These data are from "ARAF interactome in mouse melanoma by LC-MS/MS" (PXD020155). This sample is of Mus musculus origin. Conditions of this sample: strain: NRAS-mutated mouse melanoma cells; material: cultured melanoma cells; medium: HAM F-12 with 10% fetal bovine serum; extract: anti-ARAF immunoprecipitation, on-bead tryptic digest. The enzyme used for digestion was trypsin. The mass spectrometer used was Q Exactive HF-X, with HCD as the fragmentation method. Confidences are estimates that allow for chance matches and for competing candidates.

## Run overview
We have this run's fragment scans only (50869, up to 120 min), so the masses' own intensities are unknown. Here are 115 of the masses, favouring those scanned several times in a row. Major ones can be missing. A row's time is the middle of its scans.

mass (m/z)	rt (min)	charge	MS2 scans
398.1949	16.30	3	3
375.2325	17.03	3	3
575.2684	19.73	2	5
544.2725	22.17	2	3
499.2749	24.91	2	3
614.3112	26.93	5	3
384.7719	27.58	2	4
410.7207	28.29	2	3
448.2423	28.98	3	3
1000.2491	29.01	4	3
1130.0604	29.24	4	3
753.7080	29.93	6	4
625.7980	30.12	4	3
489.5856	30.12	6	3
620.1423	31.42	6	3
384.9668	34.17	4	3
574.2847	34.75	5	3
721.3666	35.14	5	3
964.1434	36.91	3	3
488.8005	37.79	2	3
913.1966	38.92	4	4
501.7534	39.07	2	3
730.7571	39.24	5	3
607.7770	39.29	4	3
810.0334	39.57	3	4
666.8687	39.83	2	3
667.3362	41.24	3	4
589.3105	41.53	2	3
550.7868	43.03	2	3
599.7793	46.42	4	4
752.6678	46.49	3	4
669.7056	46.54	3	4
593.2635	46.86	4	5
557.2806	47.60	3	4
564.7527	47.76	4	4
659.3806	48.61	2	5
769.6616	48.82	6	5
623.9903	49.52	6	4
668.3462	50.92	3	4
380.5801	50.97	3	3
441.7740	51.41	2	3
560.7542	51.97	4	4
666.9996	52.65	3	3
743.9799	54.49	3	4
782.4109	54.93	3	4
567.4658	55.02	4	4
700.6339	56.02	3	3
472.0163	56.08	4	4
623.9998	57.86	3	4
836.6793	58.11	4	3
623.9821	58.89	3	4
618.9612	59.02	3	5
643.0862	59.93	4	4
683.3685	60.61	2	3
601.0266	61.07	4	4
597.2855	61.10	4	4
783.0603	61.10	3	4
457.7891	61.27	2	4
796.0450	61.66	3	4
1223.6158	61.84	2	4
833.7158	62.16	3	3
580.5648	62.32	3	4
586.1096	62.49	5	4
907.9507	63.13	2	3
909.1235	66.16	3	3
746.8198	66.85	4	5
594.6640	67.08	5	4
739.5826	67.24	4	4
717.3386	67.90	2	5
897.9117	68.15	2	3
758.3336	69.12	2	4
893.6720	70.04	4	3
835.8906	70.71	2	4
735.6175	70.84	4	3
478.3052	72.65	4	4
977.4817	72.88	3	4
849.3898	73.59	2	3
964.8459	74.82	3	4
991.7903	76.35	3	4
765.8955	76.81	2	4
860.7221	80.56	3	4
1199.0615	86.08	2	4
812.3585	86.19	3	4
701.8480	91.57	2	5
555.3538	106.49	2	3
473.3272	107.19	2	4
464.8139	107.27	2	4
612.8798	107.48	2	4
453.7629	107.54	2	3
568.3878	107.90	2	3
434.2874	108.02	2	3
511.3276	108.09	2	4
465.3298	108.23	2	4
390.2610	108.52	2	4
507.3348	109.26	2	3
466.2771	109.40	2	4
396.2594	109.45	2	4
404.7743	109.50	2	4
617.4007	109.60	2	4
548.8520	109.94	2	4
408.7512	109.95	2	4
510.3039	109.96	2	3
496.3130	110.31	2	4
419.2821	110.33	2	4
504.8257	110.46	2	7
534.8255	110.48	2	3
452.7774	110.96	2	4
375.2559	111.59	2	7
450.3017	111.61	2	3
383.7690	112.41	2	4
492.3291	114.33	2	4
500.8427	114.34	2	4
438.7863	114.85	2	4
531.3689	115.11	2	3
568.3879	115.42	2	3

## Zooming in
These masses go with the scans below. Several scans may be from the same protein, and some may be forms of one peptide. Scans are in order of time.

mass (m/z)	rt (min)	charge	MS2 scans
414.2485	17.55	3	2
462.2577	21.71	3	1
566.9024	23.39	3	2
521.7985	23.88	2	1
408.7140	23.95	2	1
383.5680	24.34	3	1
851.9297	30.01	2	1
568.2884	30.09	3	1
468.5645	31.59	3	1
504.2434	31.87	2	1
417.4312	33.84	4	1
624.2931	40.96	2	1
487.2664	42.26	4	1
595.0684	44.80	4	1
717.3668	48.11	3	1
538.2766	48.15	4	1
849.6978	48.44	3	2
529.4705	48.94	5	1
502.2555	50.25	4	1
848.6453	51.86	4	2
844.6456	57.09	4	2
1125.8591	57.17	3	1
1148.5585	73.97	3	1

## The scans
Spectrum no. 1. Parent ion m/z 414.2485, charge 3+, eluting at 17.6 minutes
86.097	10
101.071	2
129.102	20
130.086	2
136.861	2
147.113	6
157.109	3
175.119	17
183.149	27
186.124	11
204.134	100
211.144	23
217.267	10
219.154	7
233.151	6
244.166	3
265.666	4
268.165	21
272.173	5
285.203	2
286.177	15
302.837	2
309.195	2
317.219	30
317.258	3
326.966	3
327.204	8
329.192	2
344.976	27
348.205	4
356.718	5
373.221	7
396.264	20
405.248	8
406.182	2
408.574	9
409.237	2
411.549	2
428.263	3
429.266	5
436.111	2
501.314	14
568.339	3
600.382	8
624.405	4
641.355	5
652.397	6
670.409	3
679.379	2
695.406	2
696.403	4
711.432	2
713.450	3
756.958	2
Explained peaks:
y1 175.119
y4 501.314
precursor-17^3 408.574
y5 600.382
y3 373.221
b5 641.355
y2 272.173
y1-18 157.109
b2 285.203
immonium Q 101.071
Proposed sequence: RKPMQVKTPR, 90%

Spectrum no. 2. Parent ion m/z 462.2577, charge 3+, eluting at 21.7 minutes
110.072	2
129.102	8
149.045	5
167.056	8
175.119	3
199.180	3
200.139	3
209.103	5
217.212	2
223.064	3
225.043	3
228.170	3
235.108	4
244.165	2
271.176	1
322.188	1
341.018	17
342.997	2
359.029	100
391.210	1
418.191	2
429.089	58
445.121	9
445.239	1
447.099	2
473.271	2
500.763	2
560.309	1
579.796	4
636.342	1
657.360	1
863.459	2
Explained peaks:
y11^2 579.796
y1 175.119
a2 199.180
immonium H 110.072
y8 863.459
y9^2 500.763
y12^2 636.342
Proposed sequence: LISAHSSLSKGER, 90%

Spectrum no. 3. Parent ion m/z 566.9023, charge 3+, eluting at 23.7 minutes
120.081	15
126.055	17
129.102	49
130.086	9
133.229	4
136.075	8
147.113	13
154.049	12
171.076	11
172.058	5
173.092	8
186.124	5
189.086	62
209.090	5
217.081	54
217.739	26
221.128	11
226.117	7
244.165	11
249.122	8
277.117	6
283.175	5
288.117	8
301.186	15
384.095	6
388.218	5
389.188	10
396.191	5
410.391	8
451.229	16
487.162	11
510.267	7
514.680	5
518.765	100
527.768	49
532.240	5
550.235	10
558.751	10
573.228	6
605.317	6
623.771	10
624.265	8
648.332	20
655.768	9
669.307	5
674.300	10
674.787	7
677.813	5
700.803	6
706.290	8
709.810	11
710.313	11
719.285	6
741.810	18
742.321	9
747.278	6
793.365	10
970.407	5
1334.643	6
Explained peaks:
a2 189.086
b2 217.081
y1-18 129.102
y12^2 741.810
immonium F 120.081
y1 147.113
y12-64^2 M+1 710.313
y12-64^2 709.810
y10-64^2 623.771
y1-17 130.086
y10^2 655.768
b3 288.117
y11^2 706.290
y9-18^2 573.228
y5-64 605.317
y2-17 277.117
y5 669.307
Proposed sequence: SEATFEM[Oxidation]SMHHTM[Oxidation]K, 45%; SEATFEMSM[Oxidation]HHTM[Oxidation]K, 40%; SEATFEM[Oxidation]SM[Oxidation]HHTMK, 5%
The peaks do not settle the modification site.

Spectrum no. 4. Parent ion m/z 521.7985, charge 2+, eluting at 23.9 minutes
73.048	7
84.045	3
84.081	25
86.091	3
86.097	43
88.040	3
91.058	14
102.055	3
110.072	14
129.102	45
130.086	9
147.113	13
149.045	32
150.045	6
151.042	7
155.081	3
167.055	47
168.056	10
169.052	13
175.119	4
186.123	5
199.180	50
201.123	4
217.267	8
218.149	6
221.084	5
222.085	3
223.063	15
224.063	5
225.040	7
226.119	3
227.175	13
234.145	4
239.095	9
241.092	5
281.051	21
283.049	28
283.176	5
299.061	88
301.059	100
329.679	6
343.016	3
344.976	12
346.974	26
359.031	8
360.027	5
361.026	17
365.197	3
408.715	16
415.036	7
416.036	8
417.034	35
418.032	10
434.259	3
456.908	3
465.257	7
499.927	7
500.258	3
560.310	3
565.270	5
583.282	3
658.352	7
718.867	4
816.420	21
Against scan 2, the neutral mass is about 342.17 Da lighter. Shifted by that mass, divided by the ion's charge: scan 2's y9^2 to 329.679 (y6^2 here), y11^2 to 408.715 (y8^2 here), y12^2 to 465.257 (y9^2 here).
Explained peaks:
a2 199.180
y1-18 129.102
immonium L/I 86.097
immonium K-17 84.081
y8 816.420
y8^2 408.715
immonium H 110.072
y1 147.113
b2 227.175
y1-17 130.086
y6 658.352
y9^2 465.257
y6^2 329.679
y2 234.145
y4 434.259
y7^2 365.197
Proposed sequence: LISAHSSLSK, 99%

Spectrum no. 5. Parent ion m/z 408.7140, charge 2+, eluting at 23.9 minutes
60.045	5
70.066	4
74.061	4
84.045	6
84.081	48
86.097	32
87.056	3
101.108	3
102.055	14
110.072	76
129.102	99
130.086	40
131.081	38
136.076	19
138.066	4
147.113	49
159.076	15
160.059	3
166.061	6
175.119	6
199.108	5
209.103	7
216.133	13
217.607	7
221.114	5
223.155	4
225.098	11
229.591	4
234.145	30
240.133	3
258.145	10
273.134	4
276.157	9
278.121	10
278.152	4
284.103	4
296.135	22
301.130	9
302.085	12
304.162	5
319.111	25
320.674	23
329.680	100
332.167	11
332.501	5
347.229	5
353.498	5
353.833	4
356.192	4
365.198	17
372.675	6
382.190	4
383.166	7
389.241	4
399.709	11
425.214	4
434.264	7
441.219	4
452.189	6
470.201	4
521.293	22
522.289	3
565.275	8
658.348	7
Relative to scan 4, this peptide measures about 226.17 Da lighter. Shared peaks include scan 4's y1, y2, y4, y6, y6^2 and y7^2.
Explained peaks:
y6^2 329.680
y1-18 129.102
immonium H 110.072
y1 147.113
immonium K-17 84.081
y1-17 130.086
a2 131.081
immonium L/I 86.097
y2 234.145
y6-18^2 320.674
y5 521.293
b3 296.135
y7^2 365.198
b2 159.076
y2-18 216.133
internal-HS 225.098
precursor-18^2 399.709
b6-18 565.275
y6 658.348
y4 434.264
b4 383.166
internal-AH 209.103
b5-18 452.189
a1 60.045
y3 347.229
b5 470.201
y7-18^2 356.192
internal-HSSL 425.214
immonium K 101.108
Proposed sequence: SAHSSLSK, 99%

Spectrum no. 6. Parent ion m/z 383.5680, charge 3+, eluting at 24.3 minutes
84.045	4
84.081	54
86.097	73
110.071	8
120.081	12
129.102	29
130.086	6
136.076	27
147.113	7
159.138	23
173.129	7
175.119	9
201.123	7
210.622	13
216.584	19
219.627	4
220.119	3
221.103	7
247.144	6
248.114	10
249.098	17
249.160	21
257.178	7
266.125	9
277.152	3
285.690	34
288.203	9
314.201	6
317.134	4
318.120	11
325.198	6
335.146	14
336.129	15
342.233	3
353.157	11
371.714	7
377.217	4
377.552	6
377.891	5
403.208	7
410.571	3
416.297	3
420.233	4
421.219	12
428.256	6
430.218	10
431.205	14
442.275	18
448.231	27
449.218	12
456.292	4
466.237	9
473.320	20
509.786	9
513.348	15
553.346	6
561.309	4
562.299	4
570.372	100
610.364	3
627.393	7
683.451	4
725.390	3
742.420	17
Explained peaks:
y5 570.372
immonium L/I 86.097
immonium K-17 84.081
y5^2 285.690
y1-18 129.102
b4-18 448.231
y4 473.320
b2-17 249.098
b3-17 336.129
b3-18 335.146
b4-17 449.218
b3 353.157
b2-18 248.114
b2 266.125
b4 466.237
immonium H 110.071
y1 147.113
internal-SI-28 173.129
internal-SI 201.123
y5-17 553.346
internal-PAR 325.198
y1-17 130.086
precursor-17^3 377.891
y6 683.451
b5-17 562.299
y4-17 456.292
immonium Q-17 84.045
b5-18 561.309
y6^2 342.233
Proposed sequence: QHSILPARVK, 99%
Likely also present: KYIDNPKLR/3 at m/z 382.89, with y1 175.119, y2 288.203, y3 416.297, y4 513.348, y5 627.393, y6 742.420

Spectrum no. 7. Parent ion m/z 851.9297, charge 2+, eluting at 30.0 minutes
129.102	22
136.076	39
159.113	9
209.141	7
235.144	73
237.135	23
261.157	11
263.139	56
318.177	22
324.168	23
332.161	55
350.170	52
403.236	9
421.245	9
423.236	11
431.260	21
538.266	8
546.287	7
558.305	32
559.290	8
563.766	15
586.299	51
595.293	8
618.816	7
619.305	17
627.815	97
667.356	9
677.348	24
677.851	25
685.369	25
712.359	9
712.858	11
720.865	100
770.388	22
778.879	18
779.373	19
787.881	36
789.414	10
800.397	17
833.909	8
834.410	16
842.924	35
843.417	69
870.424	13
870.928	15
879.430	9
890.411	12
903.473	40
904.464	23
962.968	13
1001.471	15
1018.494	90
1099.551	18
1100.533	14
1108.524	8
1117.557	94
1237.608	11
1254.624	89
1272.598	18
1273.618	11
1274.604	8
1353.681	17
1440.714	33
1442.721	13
Explained peaks:
y13^2 720.865
y11^2 627.815
y10 1117.557
y9 1018.494
y11 1254.624
a2 235.144
precursor-17^2 843.417
b2 263.139
b3-18 332.161
b3 350.170
b5 586.299
y8 903.473
immonium Y 136.076
precursor-18^2 842.924
y13 1440.714
a5 558.305
b6 685.369
y12^2 M+1 677.851
y12^2 677.348
internal-VH 237.135
internal-SVH 324.168
y3 318.177
y1-18 129.102
y14^2 770.388
y4 431.260
b11 1272.598
b14^2 778.879
y10-18 1099.551
b7 800.397
y12 1353.681
y11-17^2 619.305
b9 1001.471
y10-17 1100.533
b13 1442.721
internal-VSVH 423.236
y2 261.157
y11-17 1237.608
b13-18^2 712.858
y7 789.414
b6-18 667.356
y13-17^2 712.359
y10^2 559.290
y11-18^2 618.816
internal-VH-28 209.141
y5 546.287
Proposed sequence: YVSVHVDNSRDLGNK, 99%

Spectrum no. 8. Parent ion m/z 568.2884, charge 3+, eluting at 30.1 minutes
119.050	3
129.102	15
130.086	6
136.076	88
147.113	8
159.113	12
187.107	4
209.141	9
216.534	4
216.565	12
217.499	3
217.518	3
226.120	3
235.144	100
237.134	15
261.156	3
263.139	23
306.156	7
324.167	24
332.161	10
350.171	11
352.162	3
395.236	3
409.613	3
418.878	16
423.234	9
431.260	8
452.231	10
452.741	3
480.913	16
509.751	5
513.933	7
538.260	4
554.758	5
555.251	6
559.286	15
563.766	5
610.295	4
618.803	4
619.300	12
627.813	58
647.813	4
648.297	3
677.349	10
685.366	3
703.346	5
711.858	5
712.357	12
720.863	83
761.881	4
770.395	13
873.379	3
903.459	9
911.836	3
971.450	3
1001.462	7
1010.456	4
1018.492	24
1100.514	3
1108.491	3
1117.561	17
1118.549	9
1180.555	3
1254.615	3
The same neutral mass as scan 7, in a different charge state and at about the same time. The peaks in common include scan 7's y9, y10, y10^2, y11, y11^2, y12^2, y13^2 and y14^2.
Explained peaks:
a2 235.144
immonium Y 136.076
y13^2 720.863
y11^2 627.813
internal-SVH 324.167
y9 1018.492
b2 263.139
y10 1117.561
y13^3 480.913
y1-18 129.102
internal-VH 237.134
y10^2 559.286
y14^2 770.395
y11-17^2 619.300
internal-VS-28 159.113
y13-17^2 712.357
b3 350.171
y8^2 452.231
y12^2 677.349
b3-18 332.161
y8 903.459
internal-VH-28 209.141
internal-VSVH 423.234
y4 431.260
y1 147.113
internal-SVH-18 306.156
b9 1001.462
y14^3 513.933
y1-17 130.086
y13-18^2 711.858
y9^2 509.751
y14-17^2 761.881
internal-VS 187.107
y11-18^2 618.803
b6 685.366
internal-HVD 352.162
y2 261.156
y11 1254.615
Proposed sequence: YVSVHVDNSRDLGNK, 99%

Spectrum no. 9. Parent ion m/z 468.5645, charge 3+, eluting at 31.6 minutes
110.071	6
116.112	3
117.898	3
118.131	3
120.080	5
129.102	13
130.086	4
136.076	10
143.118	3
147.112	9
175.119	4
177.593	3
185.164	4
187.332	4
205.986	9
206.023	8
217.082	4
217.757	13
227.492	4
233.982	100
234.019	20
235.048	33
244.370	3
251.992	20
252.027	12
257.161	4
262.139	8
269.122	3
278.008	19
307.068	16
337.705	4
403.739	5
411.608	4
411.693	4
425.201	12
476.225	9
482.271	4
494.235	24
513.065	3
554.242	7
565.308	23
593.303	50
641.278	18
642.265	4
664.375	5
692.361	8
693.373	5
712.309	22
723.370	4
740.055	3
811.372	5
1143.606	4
Explained peaks:
b5 593.303
b4 494.235
a5 565.308
y6 712.309
y5 641.278
y1-18 129.102
y3 425.201
immonium Y 136.076
b4-18 476.225
y1 147.112
y2 262.139
b6 692.361
y4 554.242
y7 811.372
a6 664.375
y1-17 130.086
Proposed sequence: RSYSVVASEYDK, 99%

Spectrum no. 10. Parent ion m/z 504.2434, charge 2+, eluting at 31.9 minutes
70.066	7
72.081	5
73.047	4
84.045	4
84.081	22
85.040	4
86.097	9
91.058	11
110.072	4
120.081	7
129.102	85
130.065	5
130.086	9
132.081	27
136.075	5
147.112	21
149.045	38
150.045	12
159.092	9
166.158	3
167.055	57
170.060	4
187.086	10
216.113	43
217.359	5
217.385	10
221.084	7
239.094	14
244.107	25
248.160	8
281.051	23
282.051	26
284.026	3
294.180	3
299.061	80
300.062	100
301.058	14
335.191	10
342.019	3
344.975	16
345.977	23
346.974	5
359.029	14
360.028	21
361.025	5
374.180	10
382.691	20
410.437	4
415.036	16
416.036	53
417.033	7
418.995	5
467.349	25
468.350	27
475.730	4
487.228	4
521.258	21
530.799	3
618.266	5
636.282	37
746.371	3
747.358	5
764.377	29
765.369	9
Explained peaks:
y1-18 129.102
a2 216.113
y6 636.282
y7 764.377
b2 244.107
immonium K-17 84.081
y5 521.258
y1 147.112
y7^2 382.691
y7-17^2 374.180
y3 335.191
y1-17 130.086
immonium W 159.092
y2 248.160
y6-18 618.266
immonium E-18 84.045
b4 487.228
y8^2 475.730
y7-18 746.371
Proposed sequence: GWKDGESTK, 99%

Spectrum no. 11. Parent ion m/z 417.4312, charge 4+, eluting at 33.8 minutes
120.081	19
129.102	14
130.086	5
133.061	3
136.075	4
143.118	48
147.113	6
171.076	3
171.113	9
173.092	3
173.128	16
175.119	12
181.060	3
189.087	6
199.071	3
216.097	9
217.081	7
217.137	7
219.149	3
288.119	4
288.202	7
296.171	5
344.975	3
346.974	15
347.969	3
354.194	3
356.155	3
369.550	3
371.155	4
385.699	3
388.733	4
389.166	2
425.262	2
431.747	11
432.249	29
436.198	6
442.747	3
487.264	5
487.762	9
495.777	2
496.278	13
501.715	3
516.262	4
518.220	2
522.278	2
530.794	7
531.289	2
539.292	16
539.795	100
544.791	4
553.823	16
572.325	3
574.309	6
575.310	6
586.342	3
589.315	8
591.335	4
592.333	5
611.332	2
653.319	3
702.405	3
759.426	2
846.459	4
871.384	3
Explained peaks:
immonium F 120.081
y1-18 129.102
b2 217.081
y1 147.113
y7^2 436.198
a2 189.087
y1-17 130.086
b3 288.119
y4 516.262
b4-18 371.155
b2-18 199.071
y8^2 501.715
y5 653.319
y7 871.384
b4 389.166
b5-18 518.220
Proposed sequence: SEATFEMSMHHTMK, 90%

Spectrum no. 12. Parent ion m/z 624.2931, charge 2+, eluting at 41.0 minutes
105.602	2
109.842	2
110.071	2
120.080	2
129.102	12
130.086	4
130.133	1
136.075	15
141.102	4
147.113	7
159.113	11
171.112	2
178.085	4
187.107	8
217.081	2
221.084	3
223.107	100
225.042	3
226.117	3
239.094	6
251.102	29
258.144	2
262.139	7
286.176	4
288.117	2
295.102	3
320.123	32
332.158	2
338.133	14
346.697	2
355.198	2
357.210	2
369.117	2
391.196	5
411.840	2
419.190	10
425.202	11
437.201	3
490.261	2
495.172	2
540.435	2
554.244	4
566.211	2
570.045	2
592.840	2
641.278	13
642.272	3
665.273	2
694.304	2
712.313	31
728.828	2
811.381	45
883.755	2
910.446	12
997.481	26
Relative to scan 9, the neutral mass is about 156.10 Da lighter. Recurring here: that scan's y1, y2, y3, y4, y5, y6 and y7. Shifted by that mass: scan 9's b4 to 338.133 (b3 here), b5 to 437.201 (b4 here).
Explained peaks:
a2 223.107
y7 811.381
b3-18 320.123
y6 712.313
b2 251.102
y9 997.481
immonium Y 136.075
b3 338.133
y5 641.278
y1-18 129.102
y8 910.446
y3 425.202
internal-SV-28 159.113
b4-18 419.190
internal-SV 187.107
y2 262.139
y1 147.113
internal-SVV 286.176
y1-17 130.086
y4 554.244
b4 437.201
internal-VAS 258.144
internal-SEYD 495.172
y6-18 694.304
internal-SE 217.081
internal-VA 171.112
internal-ASE 288.117
internal-SVVA 357.210
Proposed sequence: SYSVVASEYDK, 99%

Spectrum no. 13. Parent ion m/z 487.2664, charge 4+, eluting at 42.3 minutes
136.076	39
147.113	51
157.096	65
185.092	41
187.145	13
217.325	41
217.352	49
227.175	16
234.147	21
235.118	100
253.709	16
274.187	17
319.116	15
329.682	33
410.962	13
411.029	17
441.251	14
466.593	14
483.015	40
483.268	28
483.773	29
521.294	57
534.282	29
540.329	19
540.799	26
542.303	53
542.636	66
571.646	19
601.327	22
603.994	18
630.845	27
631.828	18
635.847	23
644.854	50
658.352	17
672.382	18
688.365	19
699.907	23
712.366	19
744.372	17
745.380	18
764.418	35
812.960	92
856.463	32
Compared with scan 4, this peptide measures about 903.45 Da heavier. The peaks in common include scan 4's y1, y2, y6 and y6^2.
Explained peaks:
b2 235.118
y15^2 812.960
y15^3 M+1 542.636
internal-PS-28 157.096
y5 521.294
y15^3 542.303
y1 147.113
b12^2 644.854
internal-PS 185.092
precursor-17^4 483.015
y14^2 764.418
y6^2 329.682
y16^2 856.463
precursor-17^4 M+1 483.268
y13^2 699.907
b12-18^2 635.847
y2 234.147
b16^3 571.646
y7-17 712.366
y6 658.352
internal-LI 227.175
Proposed sequence: HPSPELSRLISAHSSLSK, 90%

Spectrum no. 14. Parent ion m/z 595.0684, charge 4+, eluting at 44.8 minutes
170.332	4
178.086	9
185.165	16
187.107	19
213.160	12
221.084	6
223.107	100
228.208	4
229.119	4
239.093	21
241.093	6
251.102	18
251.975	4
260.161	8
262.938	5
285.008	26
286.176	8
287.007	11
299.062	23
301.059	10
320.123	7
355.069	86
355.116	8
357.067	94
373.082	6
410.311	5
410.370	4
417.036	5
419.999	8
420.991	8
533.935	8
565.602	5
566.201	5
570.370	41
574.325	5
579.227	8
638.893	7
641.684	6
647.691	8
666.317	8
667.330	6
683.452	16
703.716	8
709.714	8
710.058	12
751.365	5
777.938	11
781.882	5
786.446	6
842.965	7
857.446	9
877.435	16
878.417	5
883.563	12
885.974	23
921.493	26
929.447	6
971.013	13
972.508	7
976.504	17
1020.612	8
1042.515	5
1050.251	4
Explained peaks:
a2 223.107
y5 570.370
y16^2 921.493
y15^2 885.974
b2 251.102
y6 683.452
y17^2 971.013
y8 883.563
y13^2 777.938
y17^3 647.691
y19^3 709.714
internal-SVV 286.176
b3-18 320.123
y11^2 638.893
b15^3 565.602
Proposed sequence: SYSVVASEYDKQHSILPARVK, 99%

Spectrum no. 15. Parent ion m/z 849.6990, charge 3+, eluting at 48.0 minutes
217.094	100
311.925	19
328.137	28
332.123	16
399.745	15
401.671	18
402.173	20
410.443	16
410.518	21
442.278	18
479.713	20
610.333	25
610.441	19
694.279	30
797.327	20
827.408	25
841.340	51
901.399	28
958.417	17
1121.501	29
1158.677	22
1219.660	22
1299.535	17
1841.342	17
Explained peaks:
y3-18^2 217.094
y6 841.340
y5 694.279
b9 1121.501
b7 901.399
b5^2 328.137
b8^2 479.713
b13^2 797.327
b6^2 401.671
b8 958.417
Proposed sequence: HHHENFVGYQDDNLFQDEM[Oxidation]R, 90%

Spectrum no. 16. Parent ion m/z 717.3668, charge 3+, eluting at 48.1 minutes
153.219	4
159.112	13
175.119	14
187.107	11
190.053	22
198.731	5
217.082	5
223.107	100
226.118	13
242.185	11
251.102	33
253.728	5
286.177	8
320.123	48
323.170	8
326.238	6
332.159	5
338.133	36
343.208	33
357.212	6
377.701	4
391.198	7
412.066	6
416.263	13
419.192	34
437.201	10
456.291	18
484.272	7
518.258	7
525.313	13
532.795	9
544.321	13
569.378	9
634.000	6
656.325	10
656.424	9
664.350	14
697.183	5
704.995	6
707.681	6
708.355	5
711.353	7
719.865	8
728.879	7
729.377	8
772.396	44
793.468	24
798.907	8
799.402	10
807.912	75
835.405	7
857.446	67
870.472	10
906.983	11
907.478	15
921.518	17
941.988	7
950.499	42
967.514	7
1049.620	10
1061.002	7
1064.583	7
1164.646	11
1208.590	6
Against scan 14, this peptide measures about 227.17 Da lighter. The peaks in common include scan 14's b2. Moved by the same mass, divided by the ion's charge: that scan's y5 to 343.208 (y3 here), y6 to 456.291 (y4 here), y11^2 to 525.313 (y9^2 here), y13^2 to 664.350 (y11^2 here), y15^2 to 772.396 (y13^2 here).
Explained peaks:
a2 223.107
y14^2 807.912
y15^2 857.446
b3-18 320.123
y13^2 772.396
y17^2 950.499
b3 338.133
b4-18 419.192
y3 343.208
b2 251.102
y7 793.468
y4 456.291
y8 921.518
y16^2 M+1 907.478
y11^2 664.350
y1 175.119
internal-SV-28 159.112
y9^2 525.313
internal-SV 187.107
y10 1164.646
y16^2 906.983
y14-17^2 799.402
y9 1049.620
b4 437.201
y5 569.378
y14-18^2 798.907
y12^2 M+1 729.377
internal-SVV 286.177
y12-18^2 719.865
y17-17^2 941.988
y12^2 728.879
b5-18 518.258
y17^3 634.000
internal-SVVA 357.212
internal-SE 217.082
Proposed sequence: SYSVVASEYDKQHSILPAR, 99%

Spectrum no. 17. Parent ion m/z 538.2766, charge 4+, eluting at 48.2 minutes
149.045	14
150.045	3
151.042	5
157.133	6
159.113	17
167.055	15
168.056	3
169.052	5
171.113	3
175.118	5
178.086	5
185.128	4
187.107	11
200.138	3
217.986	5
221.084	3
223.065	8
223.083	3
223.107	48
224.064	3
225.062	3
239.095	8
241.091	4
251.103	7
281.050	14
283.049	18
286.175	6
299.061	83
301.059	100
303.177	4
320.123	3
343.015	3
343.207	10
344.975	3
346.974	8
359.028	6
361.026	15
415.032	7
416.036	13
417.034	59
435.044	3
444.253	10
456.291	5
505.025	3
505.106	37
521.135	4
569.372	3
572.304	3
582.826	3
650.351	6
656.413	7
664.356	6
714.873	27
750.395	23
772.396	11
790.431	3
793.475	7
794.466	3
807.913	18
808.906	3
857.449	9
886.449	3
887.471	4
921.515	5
Same neutral mass as scan 16, at another charge and at about the same time. The peaks in common include that scan's y4, y5, y7, y8, y11^2, y13^2, y14^2 and y15^2.
Explained peaks:
a2 223.107
y14^2 807.913
y13^2 772.396
y3 343.207
y15^2 857.449
y6 656.413
b2 251.103
y7 793.475
y11^2 664.356
y4 456.291
y1 175.118
y8 921.515
y10^2 582.826
y5 569.372
b3-18 320.123
Proposed sequence: SYSVVASEYDKQHSILPAR, 99%

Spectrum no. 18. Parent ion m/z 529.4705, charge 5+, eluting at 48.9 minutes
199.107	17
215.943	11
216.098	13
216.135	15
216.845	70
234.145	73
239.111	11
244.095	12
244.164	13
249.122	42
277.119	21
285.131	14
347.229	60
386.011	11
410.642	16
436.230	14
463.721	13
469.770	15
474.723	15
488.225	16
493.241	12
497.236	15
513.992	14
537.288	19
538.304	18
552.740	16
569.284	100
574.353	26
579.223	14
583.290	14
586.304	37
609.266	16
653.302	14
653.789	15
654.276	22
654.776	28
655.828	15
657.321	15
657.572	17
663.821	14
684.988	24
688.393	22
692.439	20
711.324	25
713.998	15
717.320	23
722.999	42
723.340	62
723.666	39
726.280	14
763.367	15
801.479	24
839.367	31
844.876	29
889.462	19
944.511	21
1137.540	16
Explained peaks:
y2 234.145
y3 347.229
b7-17 839.367
b14-17^2 844.876
y5 574.353
b12^2 711.324
y7 801.479
y6 688.393
y9^2 538.304
b9-17^2 552.740
b8-18^2 488.225
b8^2 497.236
y2-18 216.135
y8^2 469.770
b6-17 726.280
b5-17 579.223
b2 216.098
Proposed sequence: QSDHQFLHQSNVFHHINNILSK, 90%

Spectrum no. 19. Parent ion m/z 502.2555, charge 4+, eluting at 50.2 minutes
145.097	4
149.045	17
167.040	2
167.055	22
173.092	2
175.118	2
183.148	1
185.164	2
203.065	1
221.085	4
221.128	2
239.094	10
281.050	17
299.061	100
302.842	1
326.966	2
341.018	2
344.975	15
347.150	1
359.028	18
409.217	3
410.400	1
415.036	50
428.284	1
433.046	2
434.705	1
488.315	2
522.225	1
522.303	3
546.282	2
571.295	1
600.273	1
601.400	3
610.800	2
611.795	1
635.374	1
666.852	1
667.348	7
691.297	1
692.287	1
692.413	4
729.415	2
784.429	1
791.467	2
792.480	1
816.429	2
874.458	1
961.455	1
Explained peaks:
a2 145.097
y6 692.413
y4 522.303
y3 409.217
y1 175.118
b2 173.092
y7 791.467
y14^2 816.429
y14-64^2 784.429
y11^2 666.852
Proposed sequence: ATSDADLKEHM[Oxidation]VGIIFSR, 90%

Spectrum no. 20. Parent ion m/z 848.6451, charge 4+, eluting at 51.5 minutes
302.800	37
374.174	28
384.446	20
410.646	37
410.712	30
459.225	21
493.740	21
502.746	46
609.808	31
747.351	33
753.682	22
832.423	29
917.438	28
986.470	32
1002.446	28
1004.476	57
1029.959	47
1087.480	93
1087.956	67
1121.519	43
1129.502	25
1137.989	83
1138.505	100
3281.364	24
Explained peaks:
y19^2 1087.480
y20^2 1137.989
b10 1004.476
y18^2 1029.959
b10^2 502.746
y10 1121.519
b7 747.351
b10-18 986.470
b12^2 609.808
b9 917.438
b7^2 374.174
y20-17^2 1129.502
b9^2 459.225
b10-18^2 493.740
Proposed sequence: TSSRPAM[Oxidation]IGSLTDGSTETFWESGDEDKNKTK, 60%

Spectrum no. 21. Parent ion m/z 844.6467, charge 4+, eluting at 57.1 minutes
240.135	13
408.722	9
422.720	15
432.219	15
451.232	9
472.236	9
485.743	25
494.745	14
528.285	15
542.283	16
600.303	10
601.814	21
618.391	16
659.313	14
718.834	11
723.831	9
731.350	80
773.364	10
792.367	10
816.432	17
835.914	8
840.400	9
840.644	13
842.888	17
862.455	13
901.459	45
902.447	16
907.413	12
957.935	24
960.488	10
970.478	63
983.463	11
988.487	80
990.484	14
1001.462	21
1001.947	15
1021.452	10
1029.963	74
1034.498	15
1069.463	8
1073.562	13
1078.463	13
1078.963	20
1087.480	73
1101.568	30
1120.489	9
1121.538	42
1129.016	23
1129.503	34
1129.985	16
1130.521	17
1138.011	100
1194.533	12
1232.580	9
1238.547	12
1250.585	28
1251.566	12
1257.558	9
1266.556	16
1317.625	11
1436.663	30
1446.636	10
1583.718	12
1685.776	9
Explained peaks:
y20^2 1138.011
b7 731.350
b10 988.487
y18^2 1029.963
y19^2 1087.480
b10-18 970.478
b9 901.459
y10 1121.538
y20-17^2 1129.503
b11 1101.568
y12 1436.663
y11 1250.585
b10-18^2 485.743
y16^2 957.935
b12^2 601.814
y17^2 1001.462
y19-17^2 1078.963
y14^2 842.888
b11-18^2 542.283
y5 618.391
y23^2 1266.556
b8^2 422.720
y9 1034.498
b4 432.219
b10^2 494.745
y7 862.455
precursor-17^4 M+1 840.644
y19-18^2 1078.463
y13 1583.718
y21^2 1194.533
y15^2 907.413
b13 1317.625
y12^2 718.834
y13^2 792.367
y18-17^2 1021.452
b6 600.303
a10 960.488
b16-17^2 773.364
b9^2 451.232
y11-18 1232.580
b24^2 1257.558
precursor-17^4 840.400
Proposed sequence: TSSRPAMIGSLTDGSTETFWESGDEDKNKTK, 99%

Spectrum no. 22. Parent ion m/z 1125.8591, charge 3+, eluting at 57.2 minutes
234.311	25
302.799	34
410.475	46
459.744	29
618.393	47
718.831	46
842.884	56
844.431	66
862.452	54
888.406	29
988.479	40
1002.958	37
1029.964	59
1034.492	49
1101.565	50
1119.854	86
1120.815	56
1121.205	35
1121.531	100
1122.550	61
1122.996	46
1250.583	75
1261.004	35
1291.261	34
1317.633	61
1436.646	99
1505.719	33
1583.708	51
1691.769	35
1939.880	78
The same neutral mass as scan 21, in a different charge state and at about the same time. The peaks in common include scan 21's y9, y10, y11, y12, y12^2, y13, y14^2 and y18^2.
Explained peaks:
y10 1121.531
y12 1436.646
precursor-18^3 1119.854
b19 1939.880
y11 1250.583
b8 844.431
b13 1317.633
y18^2 1029.964
y14^2 842.884
y7 862.452
y13 1583.708
b11 1101.565
y9 1034.492
y5 618.393
y12^2 718.831
b10 988.479
b17 1691.769
b18-17^2 888.406
Proposed sequence: TSSRPAMIGSLTDGSTETFWESGDEDKNKTK, 90%

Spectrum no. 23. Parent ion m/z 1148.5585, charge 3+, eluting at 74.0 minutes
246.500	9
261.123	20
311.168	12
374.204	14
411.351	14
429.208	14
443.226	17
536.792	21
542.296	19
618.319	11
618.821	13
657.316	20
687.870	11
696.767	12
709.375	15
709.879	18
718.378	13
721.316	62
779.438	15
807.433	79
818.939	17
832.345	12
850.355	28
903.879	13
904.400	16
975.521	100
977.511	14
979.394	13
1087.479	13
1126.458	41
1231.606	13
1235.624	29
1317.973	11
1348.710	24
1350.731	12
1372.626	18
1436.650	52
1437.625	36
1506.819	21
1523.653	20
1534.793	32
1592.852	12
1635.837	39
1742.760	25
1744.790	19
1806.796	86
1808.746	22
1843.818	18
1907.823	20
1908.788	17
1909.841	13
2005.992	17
Explained peaks:
b9 975.521
y16 1806.796
b7 807.433
y6 721.316
y12 1436.650
y9 1126.458
b15 1635.837
b14 1534.793
b11 1235.624
y7 850.355
b12 1348.710
b10^2 536.792
a14 1506.819
internal-PY 261.123
y6-64 657.316
y17 1907.823
y13 1523.653
internal-PAPYI 542.296
b13-17^2 709.879
y12-64 1372.626
y17-64 1843.818
b19 2005.992
a7 779.438
b13-18^2 709.375
internal-PYI 374.204
internal-PAPY 429.208
b13^2 718.378
b11^2 M+1 618.821
y8 979.394
y16^2 903.879
y7-18 832.345
b5^2 311.168
b11^2 618.319
Proposed sequence: YLRSTSVPAPYISVTPDASPNVFEEPESNM[Oxidation]K with an M+2 precursor, 90%; YLRSTSVPAPYISVTPDASPNVFEEP[Oxidation]ESNMK with an M+2 precursor, 5%
The peaks do not settle the modification site.

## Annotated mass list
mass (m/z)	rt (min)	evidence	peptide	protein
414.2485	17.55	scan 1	RKPMQVKTPR	Mycbp2
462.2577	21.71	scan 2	LISAHSSLSKGER	Mycbp2
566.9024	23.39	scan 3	SEATFEM[Oxidation]SMHHTM[Oxidation]K (site uncertain)	Mycbp2
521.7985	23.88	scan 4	LISAHSSLSK	Mycbp2
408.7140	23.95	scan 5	SAHSSLSK	Mycbp2
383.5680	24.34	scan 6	QHSILPARVK	Mycbp2
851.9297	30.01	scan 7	YVSVHVDNSRDLGNK	Mycbp2
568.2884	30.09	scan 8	YVSVHVDNSRDLGNK	Mycbp2
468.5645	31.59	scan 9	RSYSVVASEYDK	Mycbp2
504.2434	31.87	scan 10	GWKDGESTK	Mycbp2
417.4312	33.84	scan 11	SEATFEMSMHHTMK	Mycbp2
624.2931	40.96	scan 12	SYSVVASEYDK	Mycbp2
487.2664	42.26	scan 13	HPSPELSRLISAHSSLSK	Mycbp2
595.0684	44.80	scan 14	SYSVVASEYDKQHSILPARVK	Mycbp2
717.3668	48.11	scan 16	SYSVVASEYDKQHSILPAR	Mycbp2
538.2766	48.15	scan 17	SYSVVASEYDKQHSILPAR	Mycbp2
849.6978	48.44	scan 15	HHHENFVGYQDDNLFQDEM[Oxidation]R	Mycbp2
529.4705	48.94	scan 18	QSDHQFLHQSNVFHHINNILSK	Mycbp2
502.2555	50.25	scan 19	ATSDADLKEHM[Oxidation]VGIIFSR	Mycbp2
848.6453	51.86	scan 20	TSSRPAM[Oxidation]IGSLTDGSTETFWESGDEDKNKTK (uncertain)	Mycbp2, if the peptide is right
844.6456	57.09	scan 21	TSSRPAMIGSLTDGSTETFWESGDEDKNKTK	Mycbp2
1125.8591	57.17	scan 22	TSSRPAMIGSLTDGSTETFWESGDEDKNKTK	Mycbp2
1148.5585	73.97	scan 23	YLRSTSVPAPYISVTPDASPNVFEEPESNM[Oxidation]K with an M+2 precursor (site uncertain)	Mycbp2

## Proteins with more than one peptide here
- Scans 1, 2, 3, 4, 5, 6, 7, 8, 9, 10, 11, 12, 13, 14, 15, 16, 17, 18, 19, 21, 22 and 23: 18 peptides of E3 ubiquitin-protein ligase MYCBP2 (Mycbp2, Q7TPH6). These scans cover residues 3210-3223, 3396-3405, 3473-3523, 3547-3568, 3588-3608, 3758-3779, 3821-3851, 3865-3879, 3942-3950 and 4013-4030 of its 4749 residues. Scan 20 may belong here too.